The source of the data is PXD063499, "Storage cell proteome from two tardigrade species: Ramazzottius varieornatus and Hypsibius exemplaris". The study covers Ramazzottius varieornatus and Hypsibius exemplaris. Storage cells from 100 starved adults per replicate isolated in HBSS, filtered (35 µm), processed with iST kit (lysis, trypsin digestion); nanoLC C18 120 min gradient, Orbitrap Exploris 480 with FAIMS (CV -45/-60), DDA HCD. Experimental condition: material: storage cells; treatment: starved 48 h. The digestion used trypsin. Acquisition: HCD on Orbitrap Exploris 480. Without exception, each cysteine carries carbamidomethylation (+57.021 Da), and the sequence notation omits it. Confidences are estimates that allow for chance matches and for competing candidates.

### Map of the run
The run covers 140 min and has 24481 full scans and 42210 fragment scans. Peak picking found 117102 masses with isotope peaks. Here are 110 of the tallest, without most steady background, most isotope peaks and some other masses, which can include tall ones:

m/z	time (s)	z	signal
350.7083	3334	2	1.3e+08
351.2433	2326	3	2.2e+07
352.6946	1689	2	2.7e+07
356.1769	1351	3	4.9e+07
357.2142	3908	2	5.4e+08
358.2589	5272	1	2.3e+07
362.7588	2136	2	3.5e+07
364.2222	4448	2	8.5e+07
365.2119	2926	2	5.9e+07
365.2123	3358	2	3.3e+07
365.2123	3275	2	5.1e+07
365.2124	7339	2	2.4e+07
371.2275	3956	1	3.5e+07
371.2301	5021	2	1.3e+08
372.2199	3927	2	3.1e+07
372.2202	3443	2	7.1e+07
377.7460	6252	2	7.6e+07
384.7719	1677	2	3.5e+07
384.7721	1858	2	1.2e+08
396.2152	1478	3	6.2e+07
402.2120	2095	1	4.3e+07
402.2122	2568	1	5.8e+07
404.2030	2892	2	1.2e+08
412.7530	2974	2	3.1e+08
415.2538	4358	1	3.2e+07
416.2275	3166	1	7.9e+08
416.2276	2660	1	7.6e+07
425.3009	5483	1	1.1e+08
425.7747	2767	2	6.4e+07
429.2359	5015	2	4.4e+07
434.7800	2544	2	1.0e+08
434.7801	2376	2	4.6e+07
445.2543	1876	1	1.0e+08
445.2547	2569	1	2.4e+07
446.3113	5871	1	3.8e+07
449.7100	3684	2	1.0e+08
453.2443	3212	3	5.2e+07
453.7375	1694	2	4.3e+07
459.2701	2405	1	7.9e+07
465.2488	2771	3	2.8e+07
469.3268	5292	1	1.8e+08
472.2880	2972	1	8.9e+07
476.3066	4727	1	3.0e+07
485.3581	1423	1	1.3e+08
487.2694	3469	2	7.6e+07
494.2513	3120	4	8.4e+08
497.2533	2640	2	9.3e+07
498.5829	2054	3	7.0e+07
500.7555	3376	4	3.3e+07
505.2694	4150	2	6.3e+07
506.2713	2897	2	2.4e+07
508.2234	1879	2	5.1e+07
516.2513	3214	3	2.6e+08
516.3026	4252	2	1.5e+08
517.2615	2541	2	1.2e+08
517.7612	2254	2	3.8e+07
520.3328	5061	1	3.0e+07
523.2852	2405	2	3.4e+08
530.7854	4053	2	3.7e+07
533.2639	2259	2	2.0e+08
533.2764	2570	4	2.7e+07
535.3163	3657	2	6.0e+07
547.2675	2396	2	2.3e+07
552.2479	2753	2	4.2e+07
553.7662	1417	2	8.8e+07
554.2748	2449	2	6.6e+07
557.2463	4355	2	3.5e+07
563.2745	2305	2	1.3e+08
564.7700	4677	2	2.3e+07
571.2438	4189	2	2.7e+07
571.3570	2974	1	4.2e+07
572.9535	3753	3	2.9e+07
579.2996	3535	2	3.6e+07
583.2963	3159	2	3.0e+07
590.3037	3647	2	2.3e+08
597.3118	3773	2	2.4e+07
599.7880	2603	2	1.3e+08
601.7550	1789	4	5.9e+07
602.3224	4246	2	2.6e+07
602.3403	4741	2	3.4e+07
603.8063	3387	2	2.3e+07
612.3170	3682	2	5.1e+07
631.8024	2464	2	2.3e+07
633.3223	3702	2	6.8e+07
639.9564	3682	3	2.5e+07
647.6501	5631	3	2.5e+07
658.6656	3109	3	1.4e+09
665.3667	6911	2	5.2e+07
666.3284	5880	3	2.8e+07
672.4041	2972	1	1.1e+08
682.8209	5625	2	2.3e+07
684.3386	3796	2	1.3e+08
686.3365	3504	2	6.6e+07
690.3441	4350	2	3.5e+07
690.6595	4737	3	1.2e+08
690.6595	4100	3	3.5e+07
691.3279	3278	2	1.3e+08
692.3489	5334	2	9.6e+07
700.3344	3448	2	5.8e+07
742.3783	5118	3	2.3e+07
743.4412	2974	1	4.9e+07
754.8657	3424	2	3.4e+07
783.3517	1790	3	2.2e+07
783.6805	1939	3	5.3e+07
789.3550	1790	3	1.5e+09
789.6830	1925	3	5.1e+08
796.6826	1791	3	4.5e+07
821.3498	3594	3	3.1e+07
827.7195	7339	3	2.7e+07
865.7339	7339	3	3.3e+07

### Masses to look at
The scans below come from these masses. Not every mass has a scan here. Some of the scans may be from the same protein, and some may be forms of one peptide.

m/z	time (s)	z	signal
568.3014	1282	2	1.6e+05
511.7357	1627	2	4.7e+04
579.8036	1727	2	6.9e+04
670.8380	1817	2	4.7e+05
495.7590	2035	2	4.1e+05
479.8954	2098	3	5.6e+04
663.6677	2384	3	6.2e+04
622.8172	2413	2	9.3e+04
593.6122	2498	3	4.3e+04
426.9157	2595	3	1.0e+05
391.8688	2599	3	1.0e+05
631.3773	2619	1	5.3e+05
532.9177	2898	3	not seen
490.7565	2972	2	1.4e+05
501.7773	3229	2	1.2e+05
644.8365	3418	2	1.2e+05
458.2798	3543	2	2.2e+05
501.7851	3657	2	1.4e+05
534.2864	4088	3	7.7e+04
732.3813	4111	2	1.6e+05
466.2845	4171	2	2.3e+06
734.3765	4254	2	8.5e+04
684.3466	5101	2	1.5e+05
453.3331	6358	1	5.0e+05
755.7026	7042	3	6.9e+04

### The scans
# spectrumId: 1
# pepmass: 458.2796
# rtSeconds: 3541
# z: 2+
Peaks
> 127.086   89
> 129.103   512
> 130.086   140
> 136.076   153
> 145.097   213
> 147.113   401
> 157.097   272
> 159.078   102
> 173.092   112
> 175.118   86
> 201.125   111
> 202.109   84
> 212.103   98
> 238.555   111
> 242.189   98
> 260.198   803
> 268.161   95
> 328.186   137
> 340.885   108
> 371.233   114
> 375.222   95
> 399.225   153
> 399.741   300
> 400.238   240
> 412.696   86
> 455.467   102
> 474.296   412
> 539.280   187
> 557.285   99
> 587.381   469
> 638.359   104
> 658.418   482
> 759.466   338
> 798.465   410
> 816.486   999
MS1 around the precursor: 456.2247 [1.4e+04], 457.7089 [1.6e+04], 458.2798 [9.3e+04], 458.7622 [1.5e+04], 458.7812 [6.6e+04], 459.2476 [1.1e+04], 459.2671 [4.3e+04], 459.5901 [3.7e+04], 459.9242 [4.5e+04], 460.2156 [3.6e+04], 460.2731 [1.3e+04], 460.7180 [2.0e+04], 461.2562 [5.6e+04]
Marked peaks:
147.113 y1
260.198 y2
375.222 y3
474.296 y4
587.381 y5
658.418 y6
759.466 y7
816.486 y8
157.097 b2
130.086 y1-17
242.189 y2-18
371.233 y7-18(2+)
798.465 y8-18
399.741 y8-18(2+)
400.238 y8-17(2+)
638.359 b7-18
129.103 a2
145.097 int(TA-28)
159.078 int(GT)
173.092 int(TA)
328.186 int(LVD)
399.225 int(ALVD)
Leading candidate: VGTALVDIK
Match probability: 99%
Source protein: Dihydrolipoamide acetyltransferase component of pyruvate dehydrogenase complex (BV898_10983, A0A1W0WHZ7)

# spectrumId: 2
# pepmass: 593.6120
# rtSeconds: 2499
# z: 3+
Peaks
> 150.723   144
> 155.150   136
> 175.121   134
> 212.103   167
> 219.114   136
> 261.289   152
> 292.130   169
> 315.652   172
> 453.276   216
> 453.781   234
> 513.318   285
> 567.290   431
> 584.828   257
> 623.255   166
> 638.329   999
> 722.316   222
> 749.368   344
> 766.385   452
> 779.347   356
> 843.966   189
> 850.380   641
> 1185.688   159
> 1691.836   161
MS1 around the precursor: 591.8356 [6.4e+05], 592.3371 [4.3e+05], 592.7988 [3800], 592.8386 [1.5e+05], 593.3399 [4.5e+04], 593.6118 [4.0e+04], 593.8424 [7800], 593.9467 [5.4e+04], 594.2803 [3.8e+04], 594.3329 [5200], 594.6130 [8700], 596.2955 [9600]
Marked peaks:
175.121 y1
567.290 y4
638.329 y5
766.385 y6
623.255 b5
722.316 b6
779.347 b7
850.380 b8
749.368 y6-17
292.130 int(YQ)
Leading candidate: DQQHNVGAYQATYQR
Match probability: 99%
Source protein: Protein hu-li tai shao (BV898_00087, A0A1W0XET6)

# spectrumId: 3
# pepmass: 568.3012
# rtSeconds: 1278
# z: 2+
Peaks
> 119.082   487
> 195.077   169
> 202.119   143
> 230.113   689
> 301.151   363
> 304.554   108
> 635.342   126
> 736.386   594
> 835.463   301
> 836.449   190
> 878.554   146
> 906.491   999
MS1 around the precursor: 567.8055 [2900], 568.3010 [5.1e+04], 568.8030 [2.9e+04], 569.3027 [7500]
Marked peaks:
635.342 y6
736.386 y7
835.463 y8
906.491 y9
230.113 b2
301.151 b3
202.119 a2
Leading candidate: TQAVTSNTSVK
Match probability: 90%
Source protein: Myo-inositol-1-phosphate synthase GAPDH-like domain-containing protein (BV898_05794, A0A1W0WYG7)

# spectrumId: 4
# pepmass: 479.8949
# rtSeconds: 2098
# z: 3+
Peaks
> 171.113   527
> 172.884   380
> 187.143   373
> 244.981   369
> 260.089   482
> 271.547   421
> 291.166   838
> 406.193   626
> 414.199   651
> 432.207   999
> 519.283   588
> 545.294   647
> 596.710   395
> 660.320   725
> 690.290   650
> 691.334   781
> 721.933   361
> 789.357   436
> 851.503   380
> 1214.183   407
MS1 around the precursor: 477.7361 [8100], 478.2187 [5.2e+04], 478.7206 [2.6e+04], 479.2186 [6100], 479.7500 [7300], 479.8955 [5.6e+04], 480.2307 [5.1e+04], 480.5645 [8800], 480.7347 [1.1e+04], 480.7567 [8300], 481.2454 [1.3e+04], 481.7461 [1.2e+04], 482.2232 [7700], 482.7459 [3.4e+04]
Marked peaks:
291.166 y3
406.193 y4
519.283 y5
691.334 y7
432.207 b4
545.294 b5
660.320 b6
414.199 b4-18
260.089 int(DSG)
Leading candidate: KSDTLDSGDLDGSK
Match probability: 99%
Source protein: Protein hu-li tai shao (BV898_00087, A0A1W0XET6)

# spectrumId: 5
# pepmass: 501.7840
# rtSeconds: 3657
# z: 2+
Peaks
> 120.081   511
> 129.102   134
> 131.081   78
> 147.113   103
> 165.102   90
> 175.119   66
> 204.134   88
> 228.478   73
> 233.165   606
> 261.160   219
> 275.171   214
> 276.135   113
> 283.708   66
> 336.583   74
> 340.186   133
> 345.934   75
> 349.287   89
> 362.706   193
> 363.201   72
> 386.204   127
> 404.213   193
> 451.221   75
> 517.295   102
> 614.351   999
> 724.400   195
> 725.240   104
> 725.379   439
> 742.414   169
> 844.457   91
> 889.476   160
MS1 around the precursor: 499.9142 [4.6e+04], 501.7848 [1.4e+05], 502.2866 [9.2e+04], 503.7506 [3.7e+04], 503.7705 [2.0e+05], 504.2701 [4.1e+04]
Marked peaks:
147.113 y1
204.134 y2
275.171 y3
404.213 y4
517.295 y5
614.351 y6
742.414 y7
889.476 y8
261.160 b2
129.102 y1-18
386.204 y4-18
724.400 y7-18
725.379 y7-17
362.706 y7-18(2+)
233.165 a2
276.135 int(FQ)
340.186 int(PLE)
120.081 imm(F)
Leading candidate: IFQPLEAGK
Match probability: 99%
Source protein: Dihydrolipoamide acetyltransferase component of pyruvate dehydrogenase complex (BV898_10983, A0A1W0WHZ7)

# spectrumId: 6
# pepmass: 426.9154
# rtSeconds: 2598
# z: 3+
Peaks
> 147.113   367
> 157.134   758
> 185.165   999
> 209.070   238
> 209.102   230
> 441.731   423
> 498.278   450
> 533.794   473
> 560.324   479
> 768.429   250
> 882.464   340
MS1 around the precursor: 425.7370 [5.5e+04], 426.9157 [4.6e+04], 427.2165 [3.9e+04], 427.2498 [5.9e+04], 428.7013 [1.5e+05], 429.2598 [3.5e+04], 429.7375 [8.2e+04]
Marked peaks:
147.113 y1
560.324 y4
768.429 y6
882.464 y7
441.731 y7(2+)
498.278 y8(2+)
533.794 y9(2+)
185.165 a2
Leading candidate: IVALNAHHYLK
Match probability: 99%
Source protein: rRNA 2'-O-methyltransferase fibrillarin (BV898_06069, A0A1W0WX67)

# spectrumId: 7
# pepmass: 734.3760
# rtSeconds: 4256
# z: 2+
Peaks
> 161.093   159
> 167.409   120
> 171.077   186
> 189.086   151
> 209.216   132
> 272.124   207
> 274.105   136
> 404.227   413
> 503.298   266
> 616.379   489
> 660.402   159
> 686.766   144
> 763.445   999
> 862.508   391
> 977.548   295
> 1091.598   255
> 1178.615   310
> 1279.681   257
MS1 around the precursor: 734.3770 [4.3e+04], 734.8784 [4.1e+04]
Marked peaks:
404.227 y4
503.298 y5
616.379 y6
763.445 y7
862.508 y8
977.548 y9
1091.598 y10
1178.615 y11
1279.681 y12
189.086 b2
171.077 b2-18
272.124 b3-18
161.093 a2
Leading candidate: STTSNDVFIVSAAR
Match probability: 99%
Source protein: Acetyl-CoA acetyltransferase B, mitochondrial (BV898_16784, A0A9X6NMK2)

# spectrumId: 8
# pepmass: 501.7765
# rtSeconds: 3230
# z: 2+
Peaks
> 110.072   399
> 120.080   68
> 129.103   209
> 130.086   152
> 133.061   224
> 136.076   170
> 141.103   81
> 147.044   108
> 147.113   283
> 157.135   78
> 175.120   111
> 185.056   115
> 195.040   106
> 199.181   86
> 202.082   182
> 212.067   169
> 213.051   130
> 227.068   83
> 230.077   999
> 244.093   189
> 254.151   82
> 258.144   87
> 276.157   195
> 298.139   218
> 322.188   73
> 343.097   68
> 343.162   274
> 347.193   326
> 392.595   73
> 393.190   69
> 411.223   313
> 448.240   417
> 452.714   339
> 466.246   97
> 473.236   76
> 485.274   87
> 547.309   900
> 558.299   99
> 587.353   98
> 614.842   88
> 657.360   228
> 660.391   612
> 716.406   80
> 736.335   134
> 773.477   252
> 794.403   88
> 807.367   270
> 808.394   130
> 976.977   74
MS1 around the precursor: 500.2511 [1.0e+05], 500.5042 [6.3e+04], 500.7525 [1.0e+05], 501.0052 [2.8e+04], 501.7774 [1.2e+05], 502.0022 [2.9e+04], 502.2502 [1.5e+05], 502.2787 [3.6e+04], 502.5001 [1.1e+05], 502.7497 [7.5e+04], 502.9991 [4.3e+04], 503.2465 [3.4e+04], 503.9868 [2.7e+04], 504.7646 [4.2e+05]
Marked peaks:
147.113 y1
276.157 y2
347.193 y3
448.240 y4
547.309 y5
660.391 y6
773.477 y7
230.077 b2
343.162 b3
129.103 y1-18
130.086 y1-17
258.144 y2-18
322.188 y6-17(2+)
212.067 b2-18
213.051 b2-17
202.082 a2
Leading candidate: DNLIVTAEK
Match probability: 99%
Source protein: Myo-inositol-1-phosphate synthase GAPDH-like domain-containing protein (BV898_05794, A0A1W0WYG7)

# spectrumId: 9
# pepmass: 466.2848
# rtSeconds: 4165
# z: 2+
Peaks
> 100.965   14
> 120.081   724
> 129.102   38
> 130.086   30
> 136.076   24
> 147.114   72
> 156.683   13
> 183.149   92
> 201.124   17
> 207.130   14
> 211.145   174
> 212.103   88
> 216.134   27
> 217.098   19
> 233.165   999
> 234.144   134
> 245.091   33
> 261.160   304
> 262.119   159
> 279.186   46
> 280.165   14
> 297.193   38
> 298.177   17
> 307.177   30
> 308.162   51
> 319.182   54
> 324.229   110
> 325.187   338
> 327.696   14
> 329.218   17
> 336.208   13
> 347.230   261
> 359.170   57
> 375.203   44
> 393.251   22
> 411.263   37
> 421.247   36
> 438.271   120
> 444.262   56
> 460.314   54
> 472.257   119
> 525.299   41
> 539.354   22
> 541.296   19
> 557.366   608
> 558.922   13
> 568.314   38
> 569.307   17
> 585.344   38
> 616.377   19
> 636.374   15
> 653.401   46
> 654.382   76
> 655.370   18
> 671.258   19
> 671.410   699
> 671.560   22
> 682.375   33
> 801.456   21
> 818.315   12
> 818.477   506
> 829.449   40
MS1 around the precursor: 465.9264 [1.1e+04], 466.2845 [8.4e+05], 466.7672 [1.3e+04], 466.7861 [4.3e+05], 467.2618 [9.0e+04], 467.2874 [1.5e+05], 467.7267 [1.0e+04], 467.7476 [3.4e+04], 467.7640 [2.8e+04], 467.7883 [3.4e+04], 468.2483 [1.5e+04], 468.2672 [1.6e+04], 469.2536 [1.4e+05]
Marked peaks:
147.114 y1
234.144 y2
347.230 y3
460.314 y4
557.366 y5
279.186 y5(2+)
671.410 y6
336.208 y6(2+)
818.477 y7
261.160 b2
375.203 b3
472.257 b4
585.344 b5
129.102 y1-18
130.086 y1-17
216.134 y2-18
329.218 y3-18
539.354 y5-18
653.401 y6-18
654.382 y6-17
327.696 y6-17(2+)
801.456 y7-17
568.314 b5-17
233.165 a2
444.262 a4
183.149 int(PI-28)
201.124 int(IS)
211.145 int(PI)
212.103 int(NP)
262.119 int(FN)
324.229 int(PII)
325.187 int(NPI)
359.170 int(FNP)
411.263 int(PIIS)
438.271 int(NPII)
120.081 imm(F)
Leading candidate: IFNPIISK
Match probability: 99%
Source protein: Myo-inositol-1-phosphate synthase GAPDH-like domain-containing protein (BV898_05794, A0A1W0WYG7)

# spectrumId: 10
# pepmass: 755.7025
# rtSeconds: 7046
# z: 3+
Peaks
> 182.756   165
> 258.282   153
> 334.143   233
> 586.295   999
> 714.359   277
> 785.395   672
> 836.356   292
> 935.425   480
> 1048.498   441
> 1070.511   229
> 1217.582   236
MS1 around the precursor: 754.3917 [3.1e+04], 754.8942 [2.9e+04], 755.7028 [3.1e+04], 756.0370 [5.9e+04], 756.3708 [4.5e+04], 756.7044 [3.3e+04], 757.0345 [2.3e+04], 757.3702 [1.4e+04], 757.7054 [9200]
Marked peaks:
586.295 y5
714.359 y6
785.395 y7
1070.511 y10
1217.582 y11
836.356 b7
935.425 b8
1048.498 b9
334.143 int(FAD)
Leading candidate: M[Oxidation]IVDM[Oxidation]VDVIFADVAQPDQAR
Match probability: 90%
Source protein: rRNA 2'-O-methyltransferase fibrillarin (BV898_06069, A0A1W0WX67)

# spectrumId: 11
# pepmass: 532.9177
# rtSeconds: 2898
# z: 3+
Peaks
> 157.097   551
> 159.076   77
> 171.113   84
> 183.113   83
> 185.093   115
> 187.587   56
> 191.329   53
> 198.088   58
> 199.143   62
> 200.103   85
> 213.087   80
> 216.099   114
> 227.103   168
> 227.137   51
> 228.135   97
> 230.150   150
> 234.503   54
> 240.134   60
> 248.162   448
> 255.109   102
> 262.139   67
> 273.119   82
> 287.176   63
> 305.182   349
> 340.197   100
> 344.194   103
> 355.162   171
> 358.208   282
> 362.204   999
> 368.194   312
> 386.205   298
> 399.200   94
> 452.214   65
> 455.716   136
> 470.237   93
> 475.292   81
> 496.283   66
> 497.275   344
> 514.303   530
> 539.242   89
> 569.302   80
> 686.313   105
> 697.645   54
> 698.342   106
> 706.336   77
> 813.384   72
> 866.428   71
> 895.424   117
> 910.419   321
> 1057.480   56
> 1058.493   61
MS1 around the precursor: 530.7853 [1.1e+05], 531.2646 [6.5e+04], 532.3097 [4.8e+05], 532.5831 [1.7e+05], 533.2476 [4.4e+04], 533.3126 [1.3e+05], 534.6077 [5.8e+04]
Marked peaks:
262.139 y2
399.200 y3
200.103 y3(2+)
470.237 y4
569.302 y5
698.342 y6
813.384 y7
910.419 y8
455.716 y8(2+)
1057.480 y9
706.336 y12(2+)
185.093 b2
539.242 b5
686.313 b6
157.097 a2
355.162 int(PEQ)
452.214 int(PPEQ)
1058.493 y9 isotope
Leading candidate: SPPEQFPDEVAHDK via the M+1 peak
Match probability: 99%
Source protein: Myo-inositol-1-phosphate synthase GAPDH-like domain-containing protein (BV898_05794, A0A1W0WYG7)

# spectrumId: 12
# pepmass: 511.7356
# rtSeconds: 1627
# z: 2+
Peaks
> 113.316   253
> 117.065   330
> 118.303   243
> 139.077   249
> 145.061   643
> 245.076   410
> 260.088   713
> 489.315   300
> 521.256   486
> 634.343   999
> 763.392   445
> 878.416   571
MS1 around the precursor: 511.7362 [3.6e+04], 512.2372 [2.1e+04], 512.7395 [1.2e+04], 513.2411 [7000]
Marked peaks:
521.256 y5
634.343 y6
763.392 y7
878.416 y8
145.061 b2
260.088 b3
117.065 a2
245.076 int(DE)
Leading candidate: SGDELTDSAK
Match probability: 90%
Source protein: Activator of 90 kDa heat shock protein ATPase-like protein 1 (BV898_18667, A0A9X6NK27)

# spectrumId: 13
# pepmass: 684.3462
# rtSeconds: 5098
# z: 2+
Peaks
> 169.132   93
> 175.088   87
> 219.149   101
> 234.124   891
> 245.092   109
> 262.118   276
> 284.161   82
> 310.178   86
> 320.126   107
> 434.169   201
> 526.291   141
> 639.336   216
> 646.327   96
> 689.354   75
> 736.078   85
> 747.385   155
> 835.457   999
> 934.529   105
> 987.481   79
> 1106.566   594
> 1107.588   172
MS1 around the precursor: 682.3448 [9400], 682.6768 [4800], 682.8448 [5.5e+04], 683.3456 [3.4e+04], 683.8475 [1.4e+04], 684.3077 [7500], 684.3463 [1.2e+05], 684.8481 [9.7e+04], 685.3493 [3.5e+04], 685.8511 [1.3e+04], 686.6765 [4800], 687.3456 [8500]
Marked peaks:
310.178 y2
639.336 y5
835.457 y7
934.529 y8
1106.566 y10
262.118 b2
434.169 b4
245.092 b2-17
234.124 a2
284.161 int(PVS)
320.126 int(FGD)
526.291 int(PVSIE)
689.354 int(PVSIEY)
Leading candidate: NFGDVPVSIEYK
Match probability: 90%
Source protein: Myo-inositol-1-phosphate synthase GAPDH-like domain-containing protein (BV898_05794, A0A1W0WYG7)

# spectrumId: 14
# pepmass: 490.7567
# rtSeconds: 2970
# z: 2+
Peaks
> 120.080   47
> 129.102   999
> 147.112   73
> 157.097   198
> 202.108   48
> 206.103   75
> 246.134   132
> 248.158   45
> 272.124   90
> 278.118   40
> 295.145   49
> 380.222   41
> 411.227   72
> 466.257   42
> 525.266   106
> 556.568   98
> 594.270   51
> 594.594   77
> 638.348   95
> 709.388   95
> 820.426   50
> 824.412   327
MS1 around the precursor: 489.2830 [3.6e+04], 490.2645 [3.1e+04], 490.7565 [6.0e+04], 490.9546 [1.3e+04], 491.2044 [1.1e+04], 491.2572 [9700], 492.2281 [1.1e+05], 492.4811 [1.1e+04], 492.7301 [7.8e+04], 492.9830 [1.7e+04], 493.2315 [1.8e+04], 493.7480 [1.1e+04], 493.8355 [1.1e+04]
Marked peaks:
147.112 y1
248.158 y2
411.227 y3
525.266 y4
638.348 y5
709.388 y6
824.412 y7
157.097 b2
272.124 b3
129.102 a2
Leading candidate: GVDALNYTK
Match probability: 99%
Source protein: Protein hu-li tai shao (BV898_00087, A0A1W0XET6)

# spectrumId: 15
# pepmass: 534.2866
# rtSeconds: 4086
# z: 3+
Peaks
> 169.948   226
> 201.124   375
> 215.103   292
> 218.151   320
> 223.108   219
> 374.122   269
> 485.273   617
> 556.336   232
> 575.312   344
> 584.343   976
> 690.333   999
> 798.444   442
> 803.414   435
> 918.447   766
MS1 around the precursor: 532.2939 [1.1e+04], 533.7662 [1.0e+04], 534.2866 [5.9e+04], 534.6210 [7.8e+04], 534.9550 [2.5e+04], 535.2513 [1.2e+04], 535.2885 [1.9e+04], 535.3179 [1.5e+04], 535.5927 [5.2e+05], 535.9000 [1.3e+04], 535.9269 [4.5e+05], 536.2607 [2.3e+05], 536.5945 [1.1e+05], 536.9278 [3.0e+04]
Marked peaks:
218.151 y2
575.312 y5
690.333 y6
803.414 y7
918.447 y8
485.273 b5
584.343 b6
798.444 b8
201.124 y2-17
215.103 int(VD)
374.122 int(DEE)
Leading candidate: GKGEIVVDLDEEVAK
Match probability: 99%
Source protein: Acetyl-CoA acetyltransferase B, mitochondrial (BV898_16784, A0A9X6NMK2)

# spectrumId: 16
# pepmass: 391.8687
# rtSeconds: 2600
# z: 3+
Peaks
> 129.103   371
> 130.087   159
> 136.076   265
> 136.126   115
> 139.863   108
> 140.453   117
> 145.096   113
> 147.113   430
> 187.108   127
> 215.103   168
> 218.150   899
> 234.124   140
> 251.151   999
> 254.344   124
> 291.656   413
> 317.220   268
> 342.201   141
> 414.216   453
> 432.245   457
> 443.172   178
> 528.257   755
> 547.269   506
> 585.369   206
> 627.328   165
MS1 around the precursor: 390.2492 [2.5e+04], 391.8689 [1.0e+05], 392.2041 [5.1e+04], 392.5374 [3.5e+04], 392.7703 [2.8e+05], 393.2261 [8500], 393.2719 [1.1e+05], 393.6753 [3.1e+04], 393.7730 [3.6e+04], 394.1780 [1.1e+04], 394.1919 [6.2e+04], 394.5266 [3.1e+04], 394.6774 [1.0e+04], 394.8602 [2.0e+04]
Marked peaks:
147.113 y1
218.150 y2
317.220 y3
432.245 y4
547.269 y5
251.151 b2
414.216 b3
528.257 b4
627.328 b5
129.103 y1-18
130.087 y1-17
187.108 int(VD-28)
215.103 int(VD)
136.076 imm(Y)
Leading candidate: LHYNVDDVAK
Match probability: 99%
Source protein: Dihydrolipoamide acetyltransferase component of pyruvate dehydrogenase complex (BV898_10983, A0A1W0WHZ7)

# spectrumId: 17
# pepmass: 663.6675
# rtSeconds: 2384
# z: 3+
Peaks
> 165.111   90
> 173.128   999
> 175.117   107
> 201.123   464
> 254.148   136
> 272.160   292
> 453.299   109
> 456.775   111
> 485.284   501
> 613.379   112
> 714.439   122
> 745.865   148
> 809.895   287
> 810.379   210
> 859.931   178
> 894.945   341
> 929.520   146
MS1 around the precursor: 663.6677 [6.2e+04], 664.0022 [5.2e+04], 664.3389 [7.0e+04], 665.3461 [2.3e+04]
Marked peaks:
175.117 y1
485.284 y4
613.379 y5
714.439 y6
929.520 y8
809.895 y14(2+)
894.945 y16(2+)
201.123 b2
272.160 b3
254.148 b3-18
173.128 a2
Leading candidate: SIAVEDNTTENTTKPNVR
Match probability: 90%
Source protein: Fatty acid synthase (BV898_00014, A0A1W0XEJ6)

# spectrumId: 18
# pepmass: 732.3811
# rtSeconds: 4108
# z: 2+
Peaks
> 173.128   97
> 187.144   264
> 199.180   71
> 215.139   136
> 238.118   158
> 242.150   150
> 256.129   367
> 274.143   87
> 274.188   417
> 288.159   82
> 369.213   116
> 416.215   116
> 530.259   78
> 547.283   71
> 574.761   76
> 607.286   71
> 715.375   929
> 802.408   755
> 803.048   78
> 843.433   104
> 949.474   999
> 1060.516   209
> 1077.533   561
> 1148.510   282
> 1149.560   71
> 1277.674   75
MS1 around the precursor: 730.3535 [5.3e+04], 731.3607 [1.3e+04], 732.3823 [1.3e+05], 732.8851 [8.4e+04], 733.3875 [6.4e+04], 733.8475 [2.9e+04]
Marked peaks:
274.188 y2
547.283 y5
715.375 y7
802.408 y8
949.474 y9
1077.533 y10
274.143 b3
530.259 y5-17
1060.516 y10-17
256.129 b3-18
369.213 b4-18
242.150 int(LQ)
416.215 int(SSLQ)
Leading candidate: VSSLQFSPAGTDVR
Match probability: 99%
Source protein: Protein hu-li tai shao (BV898_00087, A0A1W0XET6)

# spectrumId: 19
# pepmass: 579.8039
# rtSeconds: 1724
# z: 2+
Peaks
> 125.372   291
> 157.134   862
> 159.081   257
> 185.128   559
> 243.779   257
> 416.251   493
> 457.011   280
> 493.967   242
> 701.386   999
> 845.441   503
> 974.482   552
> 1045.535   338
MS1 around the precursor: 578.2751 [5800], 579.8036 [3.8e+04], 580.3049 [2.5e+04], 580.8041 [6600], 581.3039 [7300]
Marked peaks:
416.251 y4
701.386 y7
845.441 y9
974.482 y10
1045.535 y11
185.128 b2
157.134 a2
Leading candidate: LAEGSPTSPTAK
Match probability: 90%
Source protein: Dihydrolipoamide acetyltransferase component of pyruvate dehydrogenase complex (BV898_10983, A0A1W0WHZ7)

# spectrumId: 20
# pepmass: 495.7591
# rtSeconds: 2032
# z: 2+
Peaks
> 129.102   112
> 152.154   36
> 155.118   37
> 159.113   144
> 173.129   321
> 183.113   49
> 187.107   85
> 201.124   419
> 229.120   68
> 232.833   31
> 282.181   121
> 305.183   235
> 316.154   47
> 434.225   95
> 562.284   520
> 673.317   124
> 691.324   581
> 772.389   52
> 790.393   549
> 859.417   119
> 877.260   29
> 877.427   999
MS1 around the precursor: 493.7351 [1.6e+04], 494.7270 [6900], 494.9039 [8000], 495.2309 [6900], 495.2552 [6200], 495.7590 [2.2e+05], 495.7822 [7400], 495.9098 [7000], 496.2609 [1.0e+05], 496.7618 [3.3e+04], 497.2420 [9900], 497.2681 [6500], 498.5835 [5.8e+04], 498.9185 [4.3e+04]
Marked peaks:
305.183 y3
434.225 y4
562.284 y6
691.324 y7
790.393 y8
877.427 y9
201.124 b2
129.102 y1-18
673.317 y7-18
772.389 y8-18
859.417 y9-18
183.113 b2-18
282.181 b3-18
173.129 a2
159.113 int(SV-28)
187.107 int(SV)
229.120 int(VE)
Leading candidate: ISVEGAEGTK
Match probability: 99%
Source protein: rRNA 2'-O-methyltransferase fibrillarin (BV898_06069, A0A1W0WX67)

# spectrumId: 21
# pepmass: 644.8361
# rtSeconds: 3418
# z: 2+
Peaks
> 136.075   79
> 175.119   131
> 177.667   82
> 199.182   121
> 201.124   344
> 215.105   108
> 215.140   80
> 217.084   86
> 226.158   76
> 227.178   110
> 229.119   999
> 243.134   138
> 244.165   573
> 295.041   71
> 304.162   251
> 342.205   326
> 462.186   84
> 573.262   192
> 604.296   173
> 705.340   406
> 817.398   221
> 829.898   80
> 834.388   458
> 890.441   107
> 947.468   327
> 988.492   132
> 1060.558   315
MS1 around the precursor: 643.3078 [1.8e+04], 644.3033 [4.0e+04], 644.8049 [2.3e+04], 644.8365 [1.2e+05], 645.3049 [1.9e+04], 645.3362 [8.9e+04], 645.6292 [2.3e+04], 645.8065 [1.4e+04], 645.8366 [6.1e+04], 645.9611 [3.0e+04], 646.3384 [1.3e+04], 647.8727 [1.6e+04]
Marked peaks:
244.165 y2
604.296 y6
705.340 y7
834.388 y8
947.468 y9
1060.558 y10
229.119 b2
342.205 b3
226.158 y2-18
201.124 a2
199.182 int(LL-28)
215.140 int(EL-28)
227.178 int(LL)
243.134 int(EL)
Leading candidate: VELLETGTSDPK
Match probability: 99%
Source protein: Protein hu-li tai shao (BV898_00087, A0A1W0XET6)

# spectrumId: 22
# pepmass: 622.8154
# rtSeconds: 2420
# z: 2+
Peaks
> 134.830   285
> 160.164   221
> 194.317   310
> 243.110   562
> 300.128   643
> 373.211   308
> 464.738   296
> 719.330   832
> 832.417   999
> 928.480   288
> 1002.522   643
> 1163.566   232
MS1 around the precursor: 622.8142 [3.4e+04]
Marked peaks:
719.330 y7
832.417 y8
1002.522 y10
243.110 b2
300.128 b3
928.480 y9-17
464.738 y9-17(2+)
Leading candidate: NQGIISSGPESR
Match probability: 60%
Could also be: NQGLISSGPESR (30%)
These differ only by I and L, which have the same mass.
Source protein: Protein hu-li tai shao (BV898_00087, A0A1W0XET6)

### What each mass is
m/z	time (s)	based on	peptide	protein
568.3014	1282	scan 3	TQAVTSNTSVK	Myo-inositol-1-phosphate synthase GAPDH-like domain-containing protein (A0A1W0WYG7)
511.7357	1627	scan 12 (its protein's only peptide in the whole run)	SGDELTDSAK	Activator of 90 kDa heat shock protein ATPase-like protein 1 (A0A9X6NK27) (rests on one peptide)
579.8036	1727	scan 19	LAEGSPTSPTAK	Dihydrolipoamide acetyltransferase component of pyruvate dehydrogenase complex (A0A1W0WHZ7)
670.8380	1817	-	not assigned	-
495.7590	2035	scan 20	ISVEGAEGTK	rRNA 2'-O-methyltransferase fibrillarin (A0A1W0WX67)
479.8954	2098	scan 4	KSDTLDSGDLDGSK	Protein hu-li tai shao (A0A1W0XET6)
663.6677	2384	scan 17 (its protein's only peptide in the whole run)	SIAVEDNTTENTTKPNVR	Fatty acid synthase (A0A1W0XEJ6) (rests on one peptide)
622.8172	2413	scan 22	NQGIISSGPESR (I or L uncertain)	Protein hu-li tai shao (A0A1W0XET6)
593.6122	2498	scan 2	DQQHNVGAYQATYQR	Protein hu-li tai shao (A0A1W0XET6)
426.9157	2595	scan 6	IVALNAHHYLK	rRNA 2'-O-methyltransferase fibrillarin (A0A1W0WX67)
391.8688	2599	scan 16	LHYNVDDVAK	Dihydrolipoamide acetyltransferase component of pyruvate dehydrogenase complex (A0A1W0WHZ7)
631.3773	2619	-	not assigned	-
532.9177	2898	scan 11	SPPEQFPDEVAHDK via the M+1 peak	Myo-inositol-1-phosphate synthase GAPDH-like domain-containing protein (A0A1W0WYG7)
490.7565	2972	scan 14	GVDALNYTK	Protein hu-li tai shao (A0A1W0XET6)
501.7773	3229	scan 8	DNLIVTAEK	Myo-inositol-1-phosphate synthase GAPDH-like domain-containing protein (A0A1W0WYG7)
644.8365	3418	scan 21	VELLETGTSDPK	Protein hu-li tai shao (A0A1W0XET6)
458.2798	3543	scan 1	VGTALVDIK	Dihydrolipoamide acetyltransferase component of pyruvate dehydrogenase complex (A0A1W0WHZ7)
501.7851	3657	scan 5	IFQPLEAGK	Dihydrolipoamide acetyltransferase component of pyruvate dehydrogenase complex (A0A1W0WHZ7)
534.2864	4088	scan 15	GKGEIVVDLDEEVAK	Acetyl-CoA acetyltransferase B, mitochondrial (A0A9X6NMK2)
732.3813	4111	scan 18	VSSLQFSPAGTDVR	Protein hu-li tai shao (A0A1W0XET6)
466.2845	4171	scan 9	IFNPIISK	Myo-inositol-1-phosphate synthase GAPDH-like domain-containing protein (A0A1W0WYG7)
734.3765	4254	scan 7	STTSNDVFIVSAAR	Acetyl-CoA acetyltransferase B, mitochondrial (A0A9X6NMK2)
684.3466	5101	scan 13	NFGDVPVSIEYK	Myo-inositol-1-phosphate synthase GAPDH-like domain-containing protein (A0A1W0WYG7)
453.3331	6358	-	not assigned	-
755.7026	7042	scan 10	M[Oxidation]IVDM[Oxidation]VDVIFADVAQPDQAR	rRNA 2'-O-methyltransferase fibrillarin (A0A1W0WX67)

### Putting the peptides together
- Scans 1, 5, 16 and 19: 4 peptides of Dihydrolipoamide acetyltransferase component of pyruvate dehydrogenase complex (BV898_10983, A0A1W0WHZ7). These scans cover residues 139-169 and 271-279 of its 514 residues.
- Scans 2, 4, 14, 18, 21 and 22: 6 peptides of Protein hu-li tai shao (BV898_00087, A0A1W0XET6). These scans cover residues 127-135, 456-467, 488-501, 515-526, 565-579 and 701-714 of its 743 residues.
- Scans 3, 8, 9, 11 and 13: 5 peptides of Myo-inositol-1-phosphate synthase GAPDH-like domain-containing protein (BV898_05794, A0A1W0WYG7). These scans cover residues 244-254, 285-296, 338-351, 358-366 and 458-465 of its 488 residues.
- Scans 6, 10 and 20: 3 peptides of rRNA 2'-O-methyltransferase fibrillarin (BV898_06069, A0A1W0WX67). These scans cover residues 131-140 and 234-264 of its 331 residues.
- Scans 7 and 15: 2 peptides of Acetyl-CoA acetyltransferase B, mitochondrial (BV898_16784, A0A9X6NMK2). These scans cover residues 27-40 and 235-249 of its 418 residues.